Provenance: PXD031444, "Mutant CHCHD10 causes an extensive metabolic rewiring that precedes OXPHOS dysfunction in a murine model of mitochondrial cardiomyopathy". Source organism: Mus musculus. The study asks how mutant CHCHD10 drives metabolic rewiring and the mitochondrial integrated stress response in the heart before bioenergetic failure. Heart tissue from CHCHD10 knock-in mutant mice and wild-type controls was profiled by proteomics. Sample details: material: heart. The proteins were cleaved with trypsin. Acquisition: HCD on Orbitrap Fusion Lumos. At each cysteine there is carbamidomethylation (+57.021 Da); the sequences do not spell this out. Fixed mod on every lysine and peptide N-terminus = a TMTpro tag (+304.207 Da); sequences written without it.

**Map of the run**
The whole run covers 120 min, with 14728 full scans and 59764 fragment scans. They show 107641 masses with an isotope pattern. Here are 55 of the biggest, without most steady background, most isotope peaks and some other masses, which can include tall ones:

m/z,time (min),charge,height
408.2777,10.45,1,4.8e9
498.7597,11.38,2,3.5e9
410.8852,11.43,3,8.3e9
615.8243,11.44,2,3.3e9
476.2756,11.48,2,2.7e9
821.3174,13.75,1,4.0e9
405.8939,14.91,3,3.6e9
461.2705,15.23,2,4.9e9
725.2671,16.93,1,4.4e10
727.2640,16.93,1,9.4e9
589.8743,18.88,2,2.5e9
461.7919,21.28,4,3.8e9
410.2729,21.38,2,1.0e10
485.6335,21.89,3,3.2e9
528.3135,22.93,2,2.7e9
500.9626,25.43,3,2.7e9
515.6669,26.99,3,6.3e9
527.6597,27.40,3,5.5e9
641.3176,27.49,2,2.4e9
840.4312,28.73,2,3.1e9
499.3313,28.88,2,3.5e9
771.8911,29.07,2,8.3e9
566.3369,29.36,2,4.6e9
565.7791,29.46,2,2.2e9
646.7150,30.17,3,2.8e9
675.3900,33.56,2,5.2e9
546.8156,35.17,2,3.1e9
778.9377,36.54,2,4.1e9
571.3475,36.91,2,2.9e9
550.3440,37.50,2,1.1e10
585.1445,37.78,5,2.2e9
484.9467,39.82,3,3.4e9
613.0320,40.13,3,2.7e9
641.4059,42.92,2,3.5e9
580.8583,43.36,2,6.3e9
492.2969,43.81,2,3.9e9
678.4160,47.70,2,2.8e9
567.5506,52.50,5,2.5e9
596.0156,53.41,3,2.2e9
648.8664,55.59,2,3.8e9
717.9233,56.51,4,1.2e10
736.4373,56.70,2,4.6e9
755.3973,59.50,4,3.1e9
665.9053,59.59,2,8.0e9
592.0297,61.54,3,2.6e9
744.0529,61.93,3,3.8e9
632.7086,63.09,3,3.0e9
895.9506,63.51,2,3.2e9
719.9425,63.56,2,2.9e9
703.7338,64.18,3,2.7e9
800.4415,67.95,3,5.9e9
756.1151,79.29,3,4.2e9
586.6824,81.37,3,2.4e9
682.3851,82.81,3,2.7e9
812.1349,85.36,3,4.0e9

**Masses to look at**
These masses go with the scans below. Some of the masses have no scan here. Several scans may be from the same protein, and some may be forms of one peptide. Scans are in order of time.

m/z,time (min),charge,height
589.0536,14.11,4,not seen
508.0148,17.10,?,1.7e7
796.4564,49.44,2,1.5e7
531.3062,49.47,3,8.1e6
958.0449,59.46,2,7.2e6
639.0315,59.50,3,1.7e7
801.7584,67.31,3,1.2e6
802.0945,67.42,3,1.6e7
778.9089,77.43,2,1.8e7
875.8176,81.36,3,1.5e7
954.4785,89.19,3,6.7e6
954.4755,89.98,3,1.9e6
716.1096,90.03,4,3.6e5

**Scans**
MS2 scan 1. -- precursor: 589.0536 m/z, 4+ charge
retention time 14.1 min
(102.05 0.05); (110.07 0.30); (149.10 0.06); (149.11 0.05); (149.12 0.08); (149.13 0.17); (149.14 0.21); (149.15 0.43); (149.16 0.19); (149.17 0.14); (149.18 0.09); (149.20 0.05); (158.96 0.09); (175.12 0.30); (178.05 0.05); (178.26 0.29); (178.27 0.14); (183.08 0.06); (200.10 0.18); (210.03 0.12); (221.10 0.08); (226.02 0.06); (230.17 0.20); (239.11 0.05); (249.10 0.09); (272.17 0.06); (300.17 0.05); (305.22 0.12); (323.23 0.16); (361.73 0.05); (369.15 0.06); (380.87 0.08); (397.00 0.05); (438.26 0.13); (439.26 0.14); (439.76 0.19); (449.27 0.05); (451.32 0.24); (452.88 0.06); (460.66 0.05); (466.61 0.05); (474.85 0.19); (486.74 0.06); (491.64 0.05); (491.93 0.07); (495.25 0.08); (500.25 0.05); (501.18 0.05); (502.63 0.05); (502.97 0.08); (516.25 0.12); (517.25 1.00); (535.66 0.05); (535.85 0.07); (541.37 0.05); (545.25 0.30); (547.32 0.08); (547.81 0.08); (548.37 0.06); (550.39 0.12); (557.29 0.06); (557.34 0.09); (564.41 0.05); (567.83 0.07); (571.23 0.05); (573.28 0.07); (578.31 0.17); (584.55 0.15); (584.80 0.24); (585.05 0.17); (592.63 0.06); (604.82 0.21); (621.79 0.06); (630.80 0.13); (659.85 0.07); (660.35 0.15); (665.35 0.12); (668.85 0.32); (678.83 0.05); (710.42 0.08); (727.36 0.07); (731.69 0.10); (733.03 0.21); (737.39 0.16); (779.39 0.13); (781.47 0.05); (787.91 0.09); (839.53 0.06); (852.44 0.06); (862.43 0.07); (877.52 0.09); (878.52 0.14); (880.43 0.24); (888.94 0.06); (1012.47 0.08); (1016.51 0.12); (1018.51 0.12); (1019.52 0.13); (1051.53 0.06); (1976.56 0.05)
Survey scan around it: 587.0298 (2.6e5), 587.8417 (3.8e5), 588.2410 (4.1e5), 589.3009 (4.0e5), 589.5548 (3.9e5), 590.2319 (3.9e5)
Explained peaks:
175.12	y_1 +R
361.73	y_3++ +KD
547.32	y_6++ +IEE
604.82	y_7++ +D
668.85	y_8++ +Q
737.39	y_9++ +H
491.93	y_9+++
787.91	y_10++ +T
592.63	y_12+++ +SN
449.27	b_2 +SG
578.31	b_3 +E
665.35	b_4 +S
779.39	b_5 +N
880.43	b_6 +T
573.28	b_8++ +HQ
630.80	b_9++ +D
659.85	y_8-H2O++
660.35	y_8-NH3++
862.43	b_6-H2O
500.25	b_7-H2O++
621.79	b_9-H2O++
678.83	b_10-NH3++
852.44	a_6
584.55	precursor-H2O++++
584.80	precursor-NH3++++
102.05	imm. E
110.07	imm. H
305.22	intact tag
547.81	y_6++ isotope
585.05	precursor-NH3++++ isotope
Putative IDs:
  SGESNTHQDIEEKDR: almost certain
Source protein: ATP-dependent clpX-like chaperone, mitochondrial (Clpx, Q9JHS4)

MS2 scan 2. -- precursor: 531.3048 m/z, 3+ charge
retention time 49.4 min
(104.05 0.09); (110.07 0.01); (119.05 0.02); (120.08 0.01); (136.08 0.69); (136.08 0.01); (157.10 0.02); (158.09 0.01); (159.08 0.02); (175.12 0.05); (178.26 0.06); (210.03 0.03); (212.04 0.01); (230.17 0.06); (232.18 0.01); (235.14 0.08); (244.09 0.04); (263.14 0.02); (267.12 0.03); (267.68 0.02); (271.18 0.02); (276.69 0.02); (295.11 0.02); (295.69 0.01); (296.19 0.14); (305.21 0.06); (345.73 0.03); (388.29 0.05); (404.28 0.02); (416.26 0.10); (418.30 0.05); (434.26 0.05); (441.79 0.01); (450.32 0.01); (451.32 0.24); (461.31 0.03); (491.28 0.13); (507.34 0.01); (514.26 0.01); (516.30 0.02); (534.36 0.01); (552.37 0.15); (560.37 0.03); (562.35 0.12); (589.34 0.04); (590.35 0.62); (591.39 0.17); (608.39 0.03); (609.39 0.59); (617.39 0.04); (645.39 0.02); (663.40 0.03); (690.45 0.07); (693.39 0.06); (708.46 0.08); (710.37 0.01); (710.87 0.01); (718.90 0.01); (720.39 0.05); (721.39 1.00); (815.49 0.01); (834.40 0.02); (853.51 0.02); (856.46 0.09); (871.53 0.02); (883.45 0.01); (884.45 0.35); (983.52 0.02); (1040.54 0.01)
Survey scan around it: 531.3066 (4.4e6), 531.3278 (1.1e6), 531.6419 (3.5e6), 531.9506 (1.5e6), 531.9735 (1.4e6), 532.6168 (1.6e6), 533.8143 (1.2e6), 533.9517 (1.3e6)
Explained peaks:
451.32	y_1 +K
552.37	y_2 +T
276.69	y_2++
609.39	y_3 +G
708.46	y_4 +V
871.53	y_5 +Y
434.26	b_1 +E
491.28	b_2 +G
590.35	b_3 +V
721.39	b_4 +M
884.45	b_5 +Y
983.52	b_6 +V
1040.54	b_7 +G
534.36	y_2-H2O
267.68	y_2-H2O++
296.19	y_3-H2O++
690.45	y_4-H2O
345.73	y_4-H2O++
853.51	y_5-H2O
562.35	a_3
693.39	a_4
856.46	a_5
157.10	GV internal
159.08	GT internal
235.14	YV-CO internal
263.14	YV internal
267.12	MY-CO internal
295.11	MY internal
104.05	imm. M
136.08	imm. Y
305.21	intact tag
Putative IDs:
  EGVMYVGTK: almost certain
Source protein: Gamma-synuclein (Sncg, Q9Z0F7)

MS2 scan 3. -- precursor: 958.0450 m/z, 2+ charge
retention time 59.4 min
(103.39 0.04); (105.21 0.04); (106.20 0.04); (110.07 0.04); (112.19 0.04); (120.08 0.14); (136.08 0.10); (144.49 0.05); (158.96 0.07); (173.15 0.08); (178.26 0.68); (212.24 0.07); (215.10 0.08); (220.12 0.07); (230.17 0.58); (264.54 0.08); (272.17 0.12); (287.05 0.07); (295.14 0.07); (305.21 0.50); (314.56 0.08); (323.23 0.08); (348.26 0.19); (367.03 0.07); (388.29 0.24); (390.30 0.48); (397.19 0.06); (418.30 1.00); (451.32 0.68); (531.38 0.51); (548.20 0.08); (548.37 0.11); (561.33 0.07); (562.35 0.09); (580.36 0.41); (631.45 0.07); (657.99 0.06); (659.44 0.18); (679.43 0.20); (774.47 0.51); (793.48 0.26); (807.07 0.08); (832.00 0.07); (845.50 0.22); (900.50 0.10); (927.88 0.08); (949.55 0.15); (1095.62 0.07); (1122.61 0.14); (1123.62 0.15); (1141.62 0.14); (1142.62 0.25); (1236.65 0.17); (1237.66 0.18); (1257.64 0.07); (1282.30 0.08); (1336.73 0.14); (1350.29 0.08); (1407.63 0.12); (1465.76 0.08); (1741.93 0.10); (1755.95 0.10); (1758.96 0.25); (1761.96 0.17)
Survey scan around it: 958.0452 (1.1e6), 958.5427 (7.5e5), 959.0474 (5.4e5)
Explained peaks:
451.32	y_1 +K
580.36	y_2 +E
679.43	y_3 +V
793.48	y_4 +N
1141.62	y_7 +ANY
418.30	b_1 +L
531.38	b_2 +L
659.44	b_3 +Q
774.47	b_4 +D
845.50	b_5 +A
1122.61	b_7 +NY
1236.65	b_8 +N
562.35	y_2-H2O
390.30	a_1
631.45	a_3
136.08	imm. Y
305.21	intact tag
1123.62	b_7 isotope
1237.66	b_8 isotope
Putative IDs:
  LLQDANYNVEK: almost certain
Source protein: ATP-dependent clpX-like chaperone, mitochondrial (Clpx, Q9JHS4)

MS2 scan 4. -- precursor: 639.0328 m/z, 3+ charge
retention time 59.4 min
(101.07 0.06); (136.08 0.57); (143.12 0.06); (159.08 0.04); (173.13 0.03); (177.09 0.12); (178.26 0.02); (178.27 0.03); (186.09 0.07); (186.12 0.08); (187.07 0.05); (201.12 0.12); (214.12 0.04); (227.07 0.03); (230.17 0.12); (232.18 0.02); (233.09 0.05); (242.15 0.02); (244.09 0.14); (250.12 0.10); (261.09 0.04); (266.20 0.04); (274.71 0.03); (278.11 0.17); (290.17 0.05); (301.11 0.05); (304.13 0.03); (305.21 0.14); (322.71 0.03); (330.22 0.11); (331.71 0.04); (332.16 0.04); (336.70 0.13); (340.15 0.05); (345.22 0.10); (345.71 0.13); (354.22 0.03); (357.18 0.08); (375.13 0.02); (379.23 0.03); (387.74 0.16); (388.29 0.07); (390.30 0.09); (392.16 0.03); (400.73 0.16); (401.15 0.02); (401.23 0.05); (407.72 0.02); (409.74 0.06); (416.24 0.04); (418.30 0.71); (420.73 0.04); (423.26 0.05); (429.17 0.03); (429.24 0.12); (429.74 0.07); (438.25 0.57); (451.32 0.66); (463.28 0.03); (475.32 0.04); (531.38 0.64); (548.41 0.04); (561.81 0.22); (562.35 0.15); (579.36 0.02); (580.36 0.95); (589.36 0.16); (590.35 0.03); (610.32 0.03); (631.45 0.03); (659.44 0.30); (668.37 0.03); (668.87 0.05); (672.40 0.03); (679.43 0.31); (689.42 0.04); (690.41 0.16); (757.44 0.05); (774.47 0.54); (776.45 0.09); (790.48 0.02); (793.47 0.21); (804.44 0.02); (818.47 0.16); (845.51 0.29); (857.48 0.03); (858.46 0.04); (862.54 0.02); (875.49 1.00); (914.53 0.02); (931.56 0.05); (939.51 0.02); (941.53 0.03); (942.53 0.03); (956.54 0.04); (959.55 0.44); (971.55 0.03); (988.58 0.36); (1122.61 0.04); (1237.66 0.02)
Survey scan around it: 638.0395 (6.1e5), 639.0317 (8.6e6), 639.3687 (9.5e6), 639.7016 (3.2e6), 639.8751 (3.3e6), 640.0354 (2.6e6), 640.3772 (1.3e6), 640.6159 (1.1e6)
Same neutral mass as scan 3, at another charge and at about the same time. Recurring here: scan 3's b_3, b_4, b_5, b_7, y_1, y_2, y_3 and y_4.
Explained peaks:
451.32	y_1 +K
580.36	y_2 +E
679.43	y_3 +V
793.47	y_4 +N
956.54	y_5 +Y
418.30	b_1 +L
531.38	b_2 +L
659.44	b_3 +Q
774.47	b_4 +D
845.51	b_5 +A
959.55	b_6 +N
1122.61	b_7 +Y
562.35	y_2-H2O
776.45	y_4-NH3
939.51	y_5-NH3
757.44	b_4-NH3
941.53	b_6-H2O
942.53	b_6-NH3
390.30	a_1
631.45	a_3
931.56	a_6
159.08	DA-CO internal
186.09	AN internal
186.12	NV-CO internal
187.07	DA internal
214.12	NV internal
242.15	LQ internal
244.09	QD internal
250.12	NY-CO internal
278.11	NY internal
301.11	DAN internal
357.18	LQD internal
392.16	NYN internal
429.17	QDAN internal
101.07	imm. Q
136.08	imm. Y
305.21	intact tag
Putative IDs:
  LLQDANYNVEK: almost certain
Source protein: ATP-dependent clpX-like chaperone, mitochondrial (Clpx, Q9JHS4)

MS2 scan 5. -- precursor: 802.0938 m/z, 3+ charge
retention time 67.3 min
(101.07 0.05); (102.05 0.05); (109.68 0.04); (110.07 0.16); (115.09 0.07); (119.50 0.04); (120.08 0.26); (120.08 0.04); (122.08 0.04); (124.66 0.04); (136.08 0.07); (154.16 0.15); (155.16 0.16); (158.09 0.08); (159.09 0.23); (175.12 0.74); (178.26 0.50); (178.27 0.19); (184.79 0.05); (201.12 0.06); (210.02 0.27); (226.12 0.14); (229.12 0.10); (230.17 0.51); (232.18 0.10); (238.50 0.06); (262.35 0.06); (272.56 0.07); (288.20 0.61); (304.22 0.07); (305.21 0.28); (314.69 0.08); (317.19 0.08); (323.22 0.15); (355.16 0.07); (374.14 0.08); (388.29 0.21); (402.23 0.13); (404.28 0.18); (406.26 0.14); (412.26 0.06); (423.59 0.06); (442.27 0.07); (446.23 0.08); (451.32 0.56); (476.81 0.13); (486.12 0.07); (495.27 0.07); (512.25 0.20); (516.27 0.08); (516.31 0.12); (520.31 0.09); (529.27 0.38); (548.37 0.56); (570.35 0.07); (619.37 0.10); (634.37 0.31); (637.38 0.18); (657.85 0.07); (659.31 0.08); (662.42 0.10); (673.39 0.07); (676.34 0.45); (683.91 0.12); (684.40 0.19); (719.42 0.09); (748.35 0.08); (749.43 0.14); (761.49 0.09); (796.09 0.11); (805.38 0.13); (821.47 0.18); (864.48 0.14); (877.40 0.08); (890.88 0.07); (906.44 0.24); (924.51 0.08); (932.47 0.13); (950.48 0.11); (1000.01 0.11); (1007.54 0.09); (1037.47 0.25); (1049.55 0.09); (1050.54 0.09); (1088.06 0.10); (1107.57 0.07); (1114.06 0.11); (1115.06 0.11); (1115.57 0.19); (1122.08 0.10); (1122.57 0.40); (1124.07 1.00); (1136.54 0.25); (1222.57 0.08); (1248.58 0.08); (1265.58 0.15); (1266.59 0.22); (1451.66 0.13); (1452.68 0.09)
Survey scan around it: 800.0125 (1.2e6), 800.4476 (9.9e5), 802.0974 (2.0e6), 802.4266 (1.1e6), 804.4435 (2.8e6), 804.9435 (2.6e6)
Explained peaks:
175.12	y_1 +R
529.27	y_4 +PQE
676.34	y_5 +F
805.38	y_6 +E
906.44	y_7 +T
1037.47	y_8 +M
1136.54	y_9 +V
1265.58	y_10 +E
1451.66	y_11 +W
406.26	b_1 +T
520.31	b_2 +N
476.81	b_3++ +K
634.37	b_5++ +WE
683.91	b_6++ +V
749.43	b_7++ +M
864.48	b_9++ +TE
1115.06	b_13++
158.09	y_1-NH3
512.25	y_4-NH3
659.31	y_5-NH3
1248.58	y_10-NH3
796.09	precursor-NH3+++
355.16	PQE internal
101.07	imm. Q
102.05	imm. E
120.08	imm. F
159.09	imm. W
305.21	intact tag
684.40	b_6++ isotope
1115.57	b_13++ isotope
1266.59	y_10 isotope
Putative IDs:
  TNKWEVMTEFPQER as its M+1 isotope: almost certain
Source protein: Kelch-like protein 41 (Klhl41, A2AUC9)

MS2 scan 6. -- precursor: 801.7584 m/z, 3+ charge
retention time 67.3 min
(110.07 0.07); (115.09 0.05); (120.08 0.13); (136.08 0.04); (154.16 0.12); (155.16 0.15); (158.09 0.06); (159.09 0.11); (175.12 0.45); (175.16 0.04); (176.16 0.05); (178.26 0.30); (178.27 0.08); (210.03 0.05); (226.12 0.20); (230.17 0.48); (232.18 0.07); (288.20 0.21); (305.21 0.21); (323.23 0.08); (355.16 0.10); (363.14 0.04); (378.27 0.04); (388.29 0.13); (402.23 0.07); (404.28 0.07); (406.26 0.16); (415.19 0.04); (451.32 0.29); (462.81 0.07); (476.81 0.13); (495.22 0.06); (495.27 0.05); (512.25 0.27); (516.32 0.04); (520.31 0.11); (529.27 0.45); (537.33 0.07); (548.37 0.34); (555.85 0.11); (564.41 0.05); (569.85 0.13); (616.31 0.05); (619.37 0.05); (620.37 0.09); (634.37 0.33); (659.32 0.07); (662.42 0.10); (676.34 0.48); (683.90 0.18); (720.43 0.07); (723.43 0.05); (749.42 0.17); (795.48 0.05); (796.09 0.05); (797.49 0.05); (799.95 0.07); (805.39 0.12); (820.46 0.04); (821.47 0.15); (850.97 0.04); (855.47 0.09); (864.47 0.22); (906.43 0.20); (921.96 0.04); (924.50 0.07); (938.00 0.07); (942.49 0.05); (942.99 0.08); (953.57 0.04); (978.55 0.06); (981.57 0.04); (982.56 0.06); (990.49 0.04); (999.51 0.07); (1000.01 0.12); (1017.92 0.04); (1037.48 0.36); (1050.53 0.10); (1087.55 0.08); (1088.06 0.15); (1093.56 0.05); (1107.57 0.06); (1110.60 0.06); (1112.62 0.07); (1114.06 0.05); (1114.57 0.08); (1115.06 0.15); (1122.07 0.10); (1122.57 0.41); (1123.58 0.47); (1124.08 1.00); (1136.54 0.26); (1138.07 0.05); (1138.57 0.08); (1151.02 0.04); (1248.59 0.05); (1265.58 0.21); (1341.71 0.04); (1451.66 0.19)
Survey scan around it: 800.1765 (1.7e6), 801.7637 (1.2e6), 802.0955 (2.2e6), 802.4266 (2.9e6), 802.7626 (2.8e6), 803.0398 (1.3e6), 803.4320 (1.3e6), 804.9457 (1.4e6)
Explained peaks:
175.12	y_1 +R
529.27	y_4 +PQE
676.34	y_5 +F
805.39	y_6 +E
906.43	y_7 +T
1037.48	y_8 +M
1136.54	y_9 +V
1265.58	y_10 +E
1451.66	y_11 +W
942.49	y_12++ +K
999.51	y_13++ +N
406.26	b_1 +T
520.31	b_2 +N
476.81	b_3++ +K
569.85	b_4++ +W
634.37	b_5++ +E
683.90	b_6++ +V
749.42	b_7++ +M
799.95	b_8++ +T
864.47	b_9++ +E
938.00	b_10++ +F
158.09	y_1-NH3
415.19	y_3-NH3
512.25	y_4-NH3
659.32	y_5-NH3
990.49	y_13-H2O++
855.47	b_9-H2O++
378.27	a_1
796.09	precursor-NH3+++
226.12	PQ internal
355.16	PQE internal
120.08	imm. F
159.09	imm. W
305.21	intact tag
942.99	y_12++ isotope
1000.01	y_13++ isotope
Putative IDs:
  TNKWEVMTEFPQER: almost certain
Source protein: Kelch-like protein 41 (Klhl41, A2AUC9)

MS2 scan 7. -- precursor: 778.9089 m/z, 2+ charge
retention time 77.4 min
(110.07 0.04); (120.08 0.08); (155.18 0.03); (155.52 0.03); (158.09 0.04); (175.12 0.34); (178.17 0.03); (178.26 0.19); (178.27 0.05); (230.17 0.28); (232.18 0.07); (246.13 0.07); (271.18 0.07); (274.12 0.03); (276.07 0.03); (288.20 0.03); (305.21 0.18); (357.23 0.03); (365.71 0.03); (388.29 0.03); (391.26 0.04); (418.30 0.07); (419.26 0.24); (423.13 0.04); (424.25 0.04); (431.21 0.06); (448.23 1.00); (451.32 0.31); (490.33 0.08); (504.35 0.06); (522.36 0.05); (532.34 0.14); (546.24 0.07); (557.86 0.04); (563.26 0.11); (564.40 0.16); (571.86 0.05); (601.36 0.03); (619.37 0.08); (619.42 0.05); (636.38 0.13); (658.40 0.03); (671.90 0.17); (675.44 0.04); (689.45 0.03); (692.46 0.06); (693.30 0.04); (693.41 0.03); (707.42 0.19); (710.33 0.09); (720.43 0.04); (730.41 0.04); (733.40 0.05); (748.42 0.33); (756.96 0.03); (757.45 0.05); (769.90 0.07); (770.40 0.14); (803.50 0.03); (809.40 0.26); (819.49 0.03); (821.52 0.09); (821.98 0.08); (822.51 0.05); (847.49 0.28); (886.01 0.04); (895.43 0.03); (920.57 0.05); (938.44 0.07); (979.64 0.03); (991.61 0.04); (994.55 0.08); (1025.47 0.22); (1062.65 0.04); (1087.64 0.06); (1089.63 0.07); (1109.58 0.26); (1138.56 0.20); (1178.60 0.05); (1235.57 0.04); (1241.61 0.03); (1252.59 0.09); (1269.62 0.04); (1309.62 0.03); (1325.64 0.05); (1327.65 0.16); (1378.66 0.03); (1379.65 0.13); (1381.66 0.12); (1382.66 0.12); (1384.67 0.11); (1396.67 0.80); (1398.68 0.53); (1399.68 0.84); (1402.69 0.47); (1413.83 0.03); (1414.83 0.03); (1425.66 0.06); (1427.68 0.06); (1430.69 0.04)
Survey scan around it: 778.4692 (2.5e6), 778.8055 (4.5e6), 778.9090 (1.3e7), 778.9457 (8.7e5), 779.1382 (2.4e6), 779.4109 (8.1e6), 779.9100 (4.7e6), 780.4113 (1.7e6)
Explained peaks:
175.12	y_1 +R
288.20	y_2 +I
448.23	y_3 +C
563.26	y_4 +D
710.33	y_5 +F
809.40	y_6 +V
938.44	y_7 +E
1025.47	y_8 +S
1138.56	y_9 +L
419.26	b_1 +N
532.34	b_2 +L
619.37	b_3 +S
748.42	b_4 +E
847.49	b_5 +V
994.55	b_6 +F
1109.58	b_7 +D
1269.62	b_8 +C
158.09	y_1-NH3
271.18	y_2-NH3
431.21	y_3-NH3
546.24	y_4-NH3
693.30	y_5-NH3
601.36	b_3-H2O
730.41	b_4-H2O
1252.59	b_8-NH3
391.26	a_1
504.35	a_2
720.43	a_4
819.49	a_5
1241.61	a_8
769.90	precursor-H2O++
770.40	precursor-NH3++
423.13	FDC internal
120.08	imm. F
305.21	intact tag
Putative IDs:
  NLSEVFDCIR: almost certain
Source protein: Kelch-like protein 41 (Klhl41, A2AUC9)
Likely co-fragmented peptide: LKEYEAAVEQLK (3+), giving y_1 451.32, y_2 564.40, y_3 692.46, y_5 920.57, b_3 979.64, y_6 991.61, y_7 1062.65, b_7 1413.83

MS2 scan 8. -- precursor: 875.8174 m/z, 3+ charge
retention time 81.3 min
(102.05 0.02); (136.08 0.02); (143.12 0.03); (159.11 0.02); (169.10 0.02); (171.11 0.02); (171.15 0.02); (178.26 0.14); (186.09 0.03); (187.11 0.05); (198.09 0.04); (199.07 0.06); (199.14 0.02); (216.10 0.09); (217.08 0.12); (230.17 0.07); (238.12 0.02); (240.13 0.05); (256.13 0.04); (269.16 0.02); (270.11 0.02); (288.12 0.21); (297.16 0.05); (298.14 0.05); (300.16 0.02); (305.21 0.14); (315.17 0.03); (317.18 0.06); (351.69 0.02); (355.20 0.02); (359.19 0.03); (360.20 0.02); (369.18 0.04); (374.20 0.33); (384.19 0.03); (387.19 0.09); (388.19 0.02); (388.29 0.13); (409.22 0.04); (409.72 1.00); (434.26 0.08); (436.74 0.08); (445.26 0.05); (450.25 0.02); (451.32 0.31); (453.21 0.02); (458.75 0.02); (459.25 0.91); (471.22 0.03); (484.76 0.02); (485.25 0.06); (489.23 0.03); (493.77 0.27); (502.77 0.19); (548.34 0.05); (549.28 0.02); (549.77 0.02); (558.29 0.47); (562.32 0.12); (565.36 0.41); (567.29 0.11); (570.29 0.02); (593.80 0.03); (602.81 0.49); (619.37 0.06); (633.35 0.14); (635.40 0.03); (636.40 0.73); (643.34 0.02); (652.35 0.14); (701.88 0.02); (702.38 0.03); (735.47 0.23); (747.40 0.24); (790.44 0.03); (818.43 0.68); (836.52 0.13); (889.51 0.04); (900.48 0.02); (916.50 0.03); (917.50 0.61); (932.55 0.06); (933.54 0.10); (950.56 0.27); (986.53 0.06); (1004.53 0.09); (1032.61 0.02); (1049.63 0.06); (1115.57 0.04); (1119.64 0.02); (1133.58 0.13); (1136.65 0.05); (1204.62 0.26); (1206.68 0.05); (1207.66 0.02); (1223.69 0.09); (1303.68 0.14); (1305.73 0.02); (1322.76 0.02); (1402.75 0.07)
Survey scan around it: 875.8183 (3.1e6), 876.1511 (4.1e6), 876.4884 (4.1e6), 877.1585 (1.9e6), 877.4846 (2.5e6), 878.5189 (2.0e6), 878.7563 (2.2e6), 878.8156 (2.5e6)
Explained peaks:
451.32	y_1 +K
565.36	y_2 +N
636.40	y_3 +A
735.47	y_4 +V
836.52	y_5 +T
950.56	y_6 +N
1049.63	y_7 +V
1136.65	y_8 +S
1223.69	y_9 +S
1322.76	y_10 +V
434.26	b_1 +E
562.32	b_2 +Q
633.35	b_3 +A
747.40	b_4 +N
818.43	b_5 +A
917.50	b_6 +V
1004.53	b_7 +S
1133.58	b_8 +E
1204.62	b_9 +A
1303.68	b_10 +V
1402.75	b_11 +V
548.34	y_2-NH3
619.37	y_3-NH3
932.55	y_6-H2O
933.54	y_6-NH3
1032.61	y_7-NH3
1119.64	y_8-NH3
1305.73	y_10-NH3
900.48	b_6-NH3
986.53	b_7-H2O
1115.57	b_8-H2O
790.44	a_5
889.51	a_6
143.12	AV-CO internal
159.11	VS-CO internal
169.10	VS-H2O internal
171.11	AV internal
171.15	VV-CO internal
186.09	AN internal
187.11	VS internal
198.09	NT-H2O internal
199.07	SE-H2O internal
199.14	VV internal
216.10	NT internal
217.08	SE internal
270.11	SEA-H2O internal
288.12	SEA internal
297.16	VNT-H2O internal
300.16	EAV internal
315.17	VNT internal
387.19	AVSE internal
102.05	imm. E
305.21	intact tag
Putative IDs:
  EQANAVSEAVVSSVNTVANK: almost certain
Source protein: Gamma-synuclein (Sncg, Q9Z0F7)

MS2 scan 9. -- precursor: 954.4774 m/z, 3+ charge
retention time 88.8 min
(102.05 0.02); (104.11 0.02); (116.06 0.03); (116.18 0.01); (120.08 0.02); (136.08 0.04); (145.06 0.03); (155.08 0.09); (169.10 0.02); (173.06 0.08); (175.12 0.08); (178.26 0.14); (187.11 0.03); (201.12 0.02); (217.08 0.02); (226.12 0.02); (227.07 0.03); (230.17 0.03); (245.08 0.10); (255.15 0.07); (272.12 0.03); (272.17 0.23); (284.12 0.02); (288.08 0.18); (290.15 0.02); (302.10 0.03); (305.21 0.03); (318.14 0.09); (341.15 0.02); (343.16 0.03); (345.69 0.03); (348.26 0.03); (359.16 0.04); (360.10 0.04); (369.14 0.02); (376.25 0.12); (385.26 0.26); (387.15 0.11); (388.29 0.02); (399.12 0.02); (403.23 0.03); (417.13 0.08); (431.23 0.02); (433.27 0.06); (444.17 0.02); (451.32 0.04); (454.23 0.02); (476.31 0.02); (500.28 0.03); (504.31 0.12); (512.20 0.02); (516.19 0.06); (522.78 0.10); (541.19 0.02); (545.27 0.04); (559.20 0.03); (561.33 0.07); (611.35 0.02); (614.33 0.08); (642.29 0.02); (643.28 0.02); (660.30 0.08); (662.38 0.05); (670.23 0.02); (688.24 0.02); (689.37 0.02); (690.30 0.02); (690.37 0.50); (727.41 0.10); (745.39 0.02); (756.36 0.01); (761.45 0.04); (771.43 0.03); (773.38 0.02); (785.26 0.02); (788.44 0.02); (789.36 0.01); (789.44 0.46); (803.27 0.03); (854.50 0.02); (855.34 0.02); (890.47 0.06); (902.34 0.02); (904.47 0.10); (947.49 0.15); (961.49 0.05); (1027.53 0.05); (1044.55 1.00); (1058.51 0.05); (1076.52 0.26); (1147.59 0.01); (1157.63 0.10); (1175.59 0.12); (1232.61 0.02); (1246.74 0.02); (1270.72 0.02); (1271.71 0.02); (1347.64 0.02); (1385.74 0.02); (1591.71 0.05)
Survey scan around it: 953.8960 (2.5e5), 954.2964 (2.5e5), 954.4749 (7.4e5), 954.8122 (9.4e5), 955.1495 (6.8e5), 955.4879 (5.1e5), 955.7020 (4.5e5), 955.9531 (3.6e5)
Explained peaks:
175.12	y_1 +R
272.17	y_2 +P
385.26	y_3 +I
500.28	y_4 +D
614.33	y_5 +N
727.41	y_6 +L
890.47	y_7 +Y
947.49	y_8 +G
1044.55	y_9 +P
522.78	y_9++
1157.63	y_10 +L
1270.72	y_11 +L
1385.74	y_12 +D
376.25	b_1 +A
433.27	b_2 +G
504.31	b_3 +A
561.33	b_4 +G
690.37	b_5 +E
789.44	b_6 +V
904.47	b_7 +N[Deamidated]
961.49	b_8 +G
1076.52	b_9 +D
1175.59	b_10 +V
1232.61	b_11 +G
1347.64	b_12 +D
1591.71	b_14 +ED
255.15	y_2-NH3
1027.53	y_9-NH3
771.43	b_6-H2O
1058.51	b_9-H2O
348.26	a_1
476.31	a_3
662.38	a_5
761.45	a_6
1147.59	a_10
145.06	N[Deamidated]G-CO internal
155.08	PG internal
173.06	N[Deamidated]G internal
217.08	DE-CO internal
227.07	DE-H2O internal
245.08	DE internal
272.12	VN[Deamidated]G internal
288.08	N[Deamidated]GD internal
302.10	GDE internal
318.14	PGY internal
343.16	LND internal
360.10	DED internal
387.15	VN[Deamidated]GD internal
417.13	GDED internal
431.23	LPGY internal
545.27	PGYLN internal
660.30	PGYLND internal
102.05	imm. E
136.08	imm. Y
305.21	intact tag
1271.71	y_11 isotope
Putative IDs:
  AGAGEVN[Deamidated]GDVGDEDLLPGYLNDIPR: almost certain
Source protein: Kelch-like protein 41 (Klhl41, A2AUC9)

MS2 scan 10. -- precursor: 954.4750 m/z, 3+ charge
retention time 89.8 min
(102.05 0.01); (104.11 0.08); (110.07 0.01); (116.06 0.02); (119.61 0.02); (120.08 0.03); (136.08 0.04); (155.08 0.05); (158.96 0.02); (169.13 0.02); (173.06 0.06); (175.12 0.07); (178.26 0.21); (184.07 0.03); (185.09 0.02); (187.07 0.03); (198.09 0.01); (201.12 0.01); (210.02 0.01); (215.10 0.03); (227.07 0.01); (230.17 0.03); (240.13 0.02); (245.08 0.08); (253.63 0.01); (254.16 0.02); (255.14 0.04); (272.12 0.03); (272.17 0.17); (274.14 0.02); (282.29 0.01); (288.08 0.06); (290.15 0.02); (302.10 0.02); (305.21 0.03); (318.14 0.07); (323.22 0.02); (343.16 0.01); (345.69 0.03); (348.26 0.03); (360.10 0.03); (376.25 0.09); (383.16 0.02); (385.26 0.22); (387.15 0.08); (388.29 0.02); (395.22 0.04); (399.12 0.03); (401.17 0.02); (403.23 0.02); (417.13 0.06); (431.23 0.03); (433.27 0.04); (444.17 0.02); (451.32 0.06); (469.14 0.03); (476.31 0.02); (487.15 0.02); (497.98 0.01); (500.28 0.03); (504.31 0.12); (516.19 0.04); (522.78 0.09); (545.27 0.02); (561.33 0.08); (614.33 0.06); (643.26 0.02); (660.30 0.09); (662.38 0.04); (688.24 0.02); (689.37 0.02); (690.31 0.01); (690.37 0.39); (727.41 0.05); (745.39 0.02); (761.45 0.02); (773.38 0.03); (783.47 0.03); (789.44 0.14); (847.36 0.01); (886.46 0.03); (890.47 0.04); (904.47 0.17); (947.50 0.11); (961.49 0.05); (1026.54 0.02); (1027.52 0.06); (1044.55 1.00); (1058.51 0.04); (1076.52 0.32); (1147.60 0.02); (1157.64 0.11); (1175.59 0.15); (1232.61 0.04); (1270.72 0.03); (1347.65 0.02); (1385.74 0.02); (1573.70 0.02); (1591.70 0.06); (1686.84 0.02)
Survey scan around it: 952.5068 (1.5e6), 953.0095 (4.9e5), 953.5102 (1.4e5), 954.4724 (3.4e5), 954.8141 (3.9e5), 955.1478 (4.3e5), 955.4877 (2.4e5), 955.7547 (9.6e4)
The same precursor as scan 9. The peaks in common include scan 9's y_6, y_7, y_8, y_9, y_9++, y_10, y_11 and y_12.
Explained peaks:
175.12	y_1 +R
272.17	y_2 +P
385.26	y_3 +I
500.28	y_4 +D
614.33	y_5 +N
727.41	y_6 +L
890.47	y_7 +Y
947.50	y_8 +G
1044.55	y_9 +P
522.78	y_9++
1157.64	y_10 +L
1270.72	y_11 +L
1385.74	y_12 +D
1686.84	y_15 +GDE
376.25	b_1 +A
433.27	b_2 +G
504.31	b_3 +A
561.33	b_4 +G
690.37	b_5 +E
789.44	b_6 +V
904.47	b_7 +N[Deamidated]
961.49	b_8 +G
1076.52	b_9 +D
1175.59	b_10 +V
1232.61	b_11 +G
1591.70	b_14 +DED
254.16	y_2-H2O
255.14	y_2-NH3
1026.54	y_9-H2O
1027.52	y_9-NH3
886.46	b_7-H2O
1058.51	b_9-H2O
1573.70	b_14-H2O
348.26	a_1
476.31	a_3
662.38	a_5
761.45	a_6
1147.60	a_10
155.08	PG internal
173.06	N[Deamidated]G internal
187.07	GE internal
215.10	VN[Deamidated] internal
227.07	DE-H2O internal
245.08	DE internal
272.12	VN[Deamidated]G internal
288.08	N[Deamidated]GD internal
302.10	GDE internal
318.14	PGY internal
343.16	LND internal
360.10	DED internal
387.15	VN[Deamidated]GD internal
401.17	GEVN[Deamidated] internal
417.13	GDED internal
431.23	LPGY internal
545.27	PGYLN internal
660.30	PGYLND internal
102.05	imm. E
136.08	imm. Y
305.21	intact tag
Putative IDs:
  AGAGEVN[Deamidated]GDVGDEDLLPGYLNDIPR: almost certain
Source protein: Kelch-like protein 41 (Klhl41, A2AUC9)

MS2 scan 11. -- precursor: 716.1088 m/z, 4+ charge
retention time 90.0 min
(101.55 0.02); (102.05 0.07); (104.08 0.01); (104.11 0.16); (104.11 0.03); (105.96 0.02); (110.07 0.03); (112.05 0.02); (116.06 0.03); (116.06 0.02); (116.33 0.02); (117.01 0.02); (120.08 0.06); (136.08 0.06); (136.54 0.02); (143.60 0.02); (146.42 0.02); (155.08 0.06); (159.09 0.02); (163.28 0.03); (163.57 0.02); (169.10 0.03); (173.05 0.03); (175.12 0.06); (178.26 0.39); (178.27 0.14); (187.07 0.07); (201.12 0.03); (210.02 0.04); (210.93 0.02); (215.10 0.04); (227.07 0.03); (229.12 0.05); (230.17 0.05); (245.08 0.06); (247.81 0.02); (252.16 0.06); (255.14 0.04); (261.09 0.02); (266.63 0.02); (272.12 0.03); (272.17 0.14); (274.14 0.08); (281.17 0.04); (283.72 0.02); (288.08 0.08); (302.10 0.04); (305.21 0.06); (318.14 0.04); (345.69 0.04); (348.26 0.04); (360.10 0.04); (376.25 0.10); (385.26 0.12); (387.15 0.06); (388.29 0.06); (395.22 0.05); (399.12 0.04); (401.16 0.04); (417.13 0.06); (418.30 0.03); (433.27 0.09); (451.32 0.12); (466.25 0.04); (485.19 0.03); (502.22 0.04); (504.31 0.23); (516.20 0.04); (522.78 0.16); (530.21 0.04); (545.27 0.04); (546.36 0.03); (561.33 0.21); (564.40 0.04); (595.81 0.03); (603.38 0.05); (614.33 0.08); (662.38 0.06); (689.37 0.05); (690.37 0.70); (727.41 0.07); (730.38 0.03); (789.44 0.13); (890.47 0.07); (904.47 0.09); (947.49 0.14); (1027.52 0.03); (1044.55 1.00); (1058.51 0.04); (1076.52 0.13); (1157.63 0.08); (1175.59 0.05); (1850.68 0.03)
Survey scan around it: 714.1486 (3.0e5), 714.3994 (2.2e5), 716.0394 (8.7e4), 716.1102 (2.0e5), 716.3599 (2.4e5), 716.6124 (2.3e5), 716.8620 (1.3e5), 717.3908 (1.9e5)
The same neutral mass as scan 10, in a different charge state and at about the same time. Shared peaks include scan 10's y_3, y_5, y_6, y_7, y_8, y_9, y_9++ and y_10.
Explained peaks:
175.12	y_1 +R
272.17	y_2 +P
385.26	y_3 +I
614.33	y_5 +ND
727.41	y_6 +L
890.47	y_7 +Y
947.49	y_8 +G
1044.55	y_9 +P
522.78	y_9++
1157.63	y_10 +L
376.25	b_1 +A
433.27	b_2 +G
504.31	b_3 +A
561.33	b_4 +G
690.37	b_5 +E
789.44	b_6 +V
904.47	b_7 +N[Deamidated]
1076.52	b_9 +GD
1175.59	b_10 +V
255.14	y_2-NH3
1027.52	y_9-NH3
1058.51	b_9-H2O
348.26	a_1
662.38	a_5
155.08	PG internal
173.05	N[Deamidated]G internal
187.07	GE internal
201.12	EV-CO internal
215.10	VN[Deamidated] internal
227.07	DE-H2O internal
229.12	EV internal
245.08	DE internal
272.12	VN[Deamidated]G internal
288.08	N[Deamidated]GD internal
302.10	GDE internal
318.14	PGY internal
360.10	DED internal
387.15	VN[Deamidated]GD internal
401.16	GEVN[Deamidated] internal
417.13	GDED internal
545.27	PGYLN internal
102.05	imm. E
136.08	imm. Y
305.21	intact tag
Putative IDs:
  AGAGEVN[Deamidated]GDVGDEDLLPGYLNDIPR: almost certain
Source protein: Kelch-like protein 41 (Klhl41, A2AUC9)

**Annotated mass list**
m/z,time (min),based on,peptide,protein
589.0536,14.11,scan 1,SGESNTHQDIEEKDR,Clpx
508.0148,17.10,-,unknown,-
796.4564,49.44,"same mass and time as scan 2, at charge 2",EGVMYVGTK,Sncg
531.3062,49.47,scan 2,EGVMYVGTK,Sncg
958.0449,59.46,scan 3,LLQDANYNVEK,Clpx
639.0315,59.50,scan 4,LLQDANYNVEK,Clpx
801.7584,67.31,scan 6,TNKWEVMTEFPQER,Klhl41
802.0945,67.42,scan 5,TNKWEVMTEFPQER as its M+1 isotope,Klhl41
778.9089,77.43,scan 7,NLSEVFDCIR,Klhl41
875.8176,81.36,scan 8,EQANAVSEAVVSSVNTVANK,Sncg
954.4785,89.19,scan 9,AGAGEVN[Deamidated]GDVGDEDLLPGYLNDIPR,Klhl41
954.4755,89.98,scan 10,AGAGEVN[Deamidated]GDVGDEDLLPGYLNDIPR,Klhl41
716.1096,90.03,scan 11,AGAGEVN[Deamidated]GDVGDEDLLPGYLNDIPR,Klhl41

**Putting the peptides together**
- Scans 1, 3 and 4: 2 peptides of ATP-dependent clpX-like chaperone, mitochondrial (Clpx, Q9JHS4). These scans cover residues 340-350 and 464-478 of its 634 residues.
- Scans 2 and 8: 2 peptides of Gamma-synuclein (Sncg, Q9Z0F7). These scans cover residues 35-43 and 61-80 of its 123 residues.
- Scans 5, 6, 7, 9, 10 and 11: 3 peptides of Kelch-like protein 41 (Klhl41, A2AUC9). These scans cover residues 214-223, 273-297 and 519-532 of its 606 residues.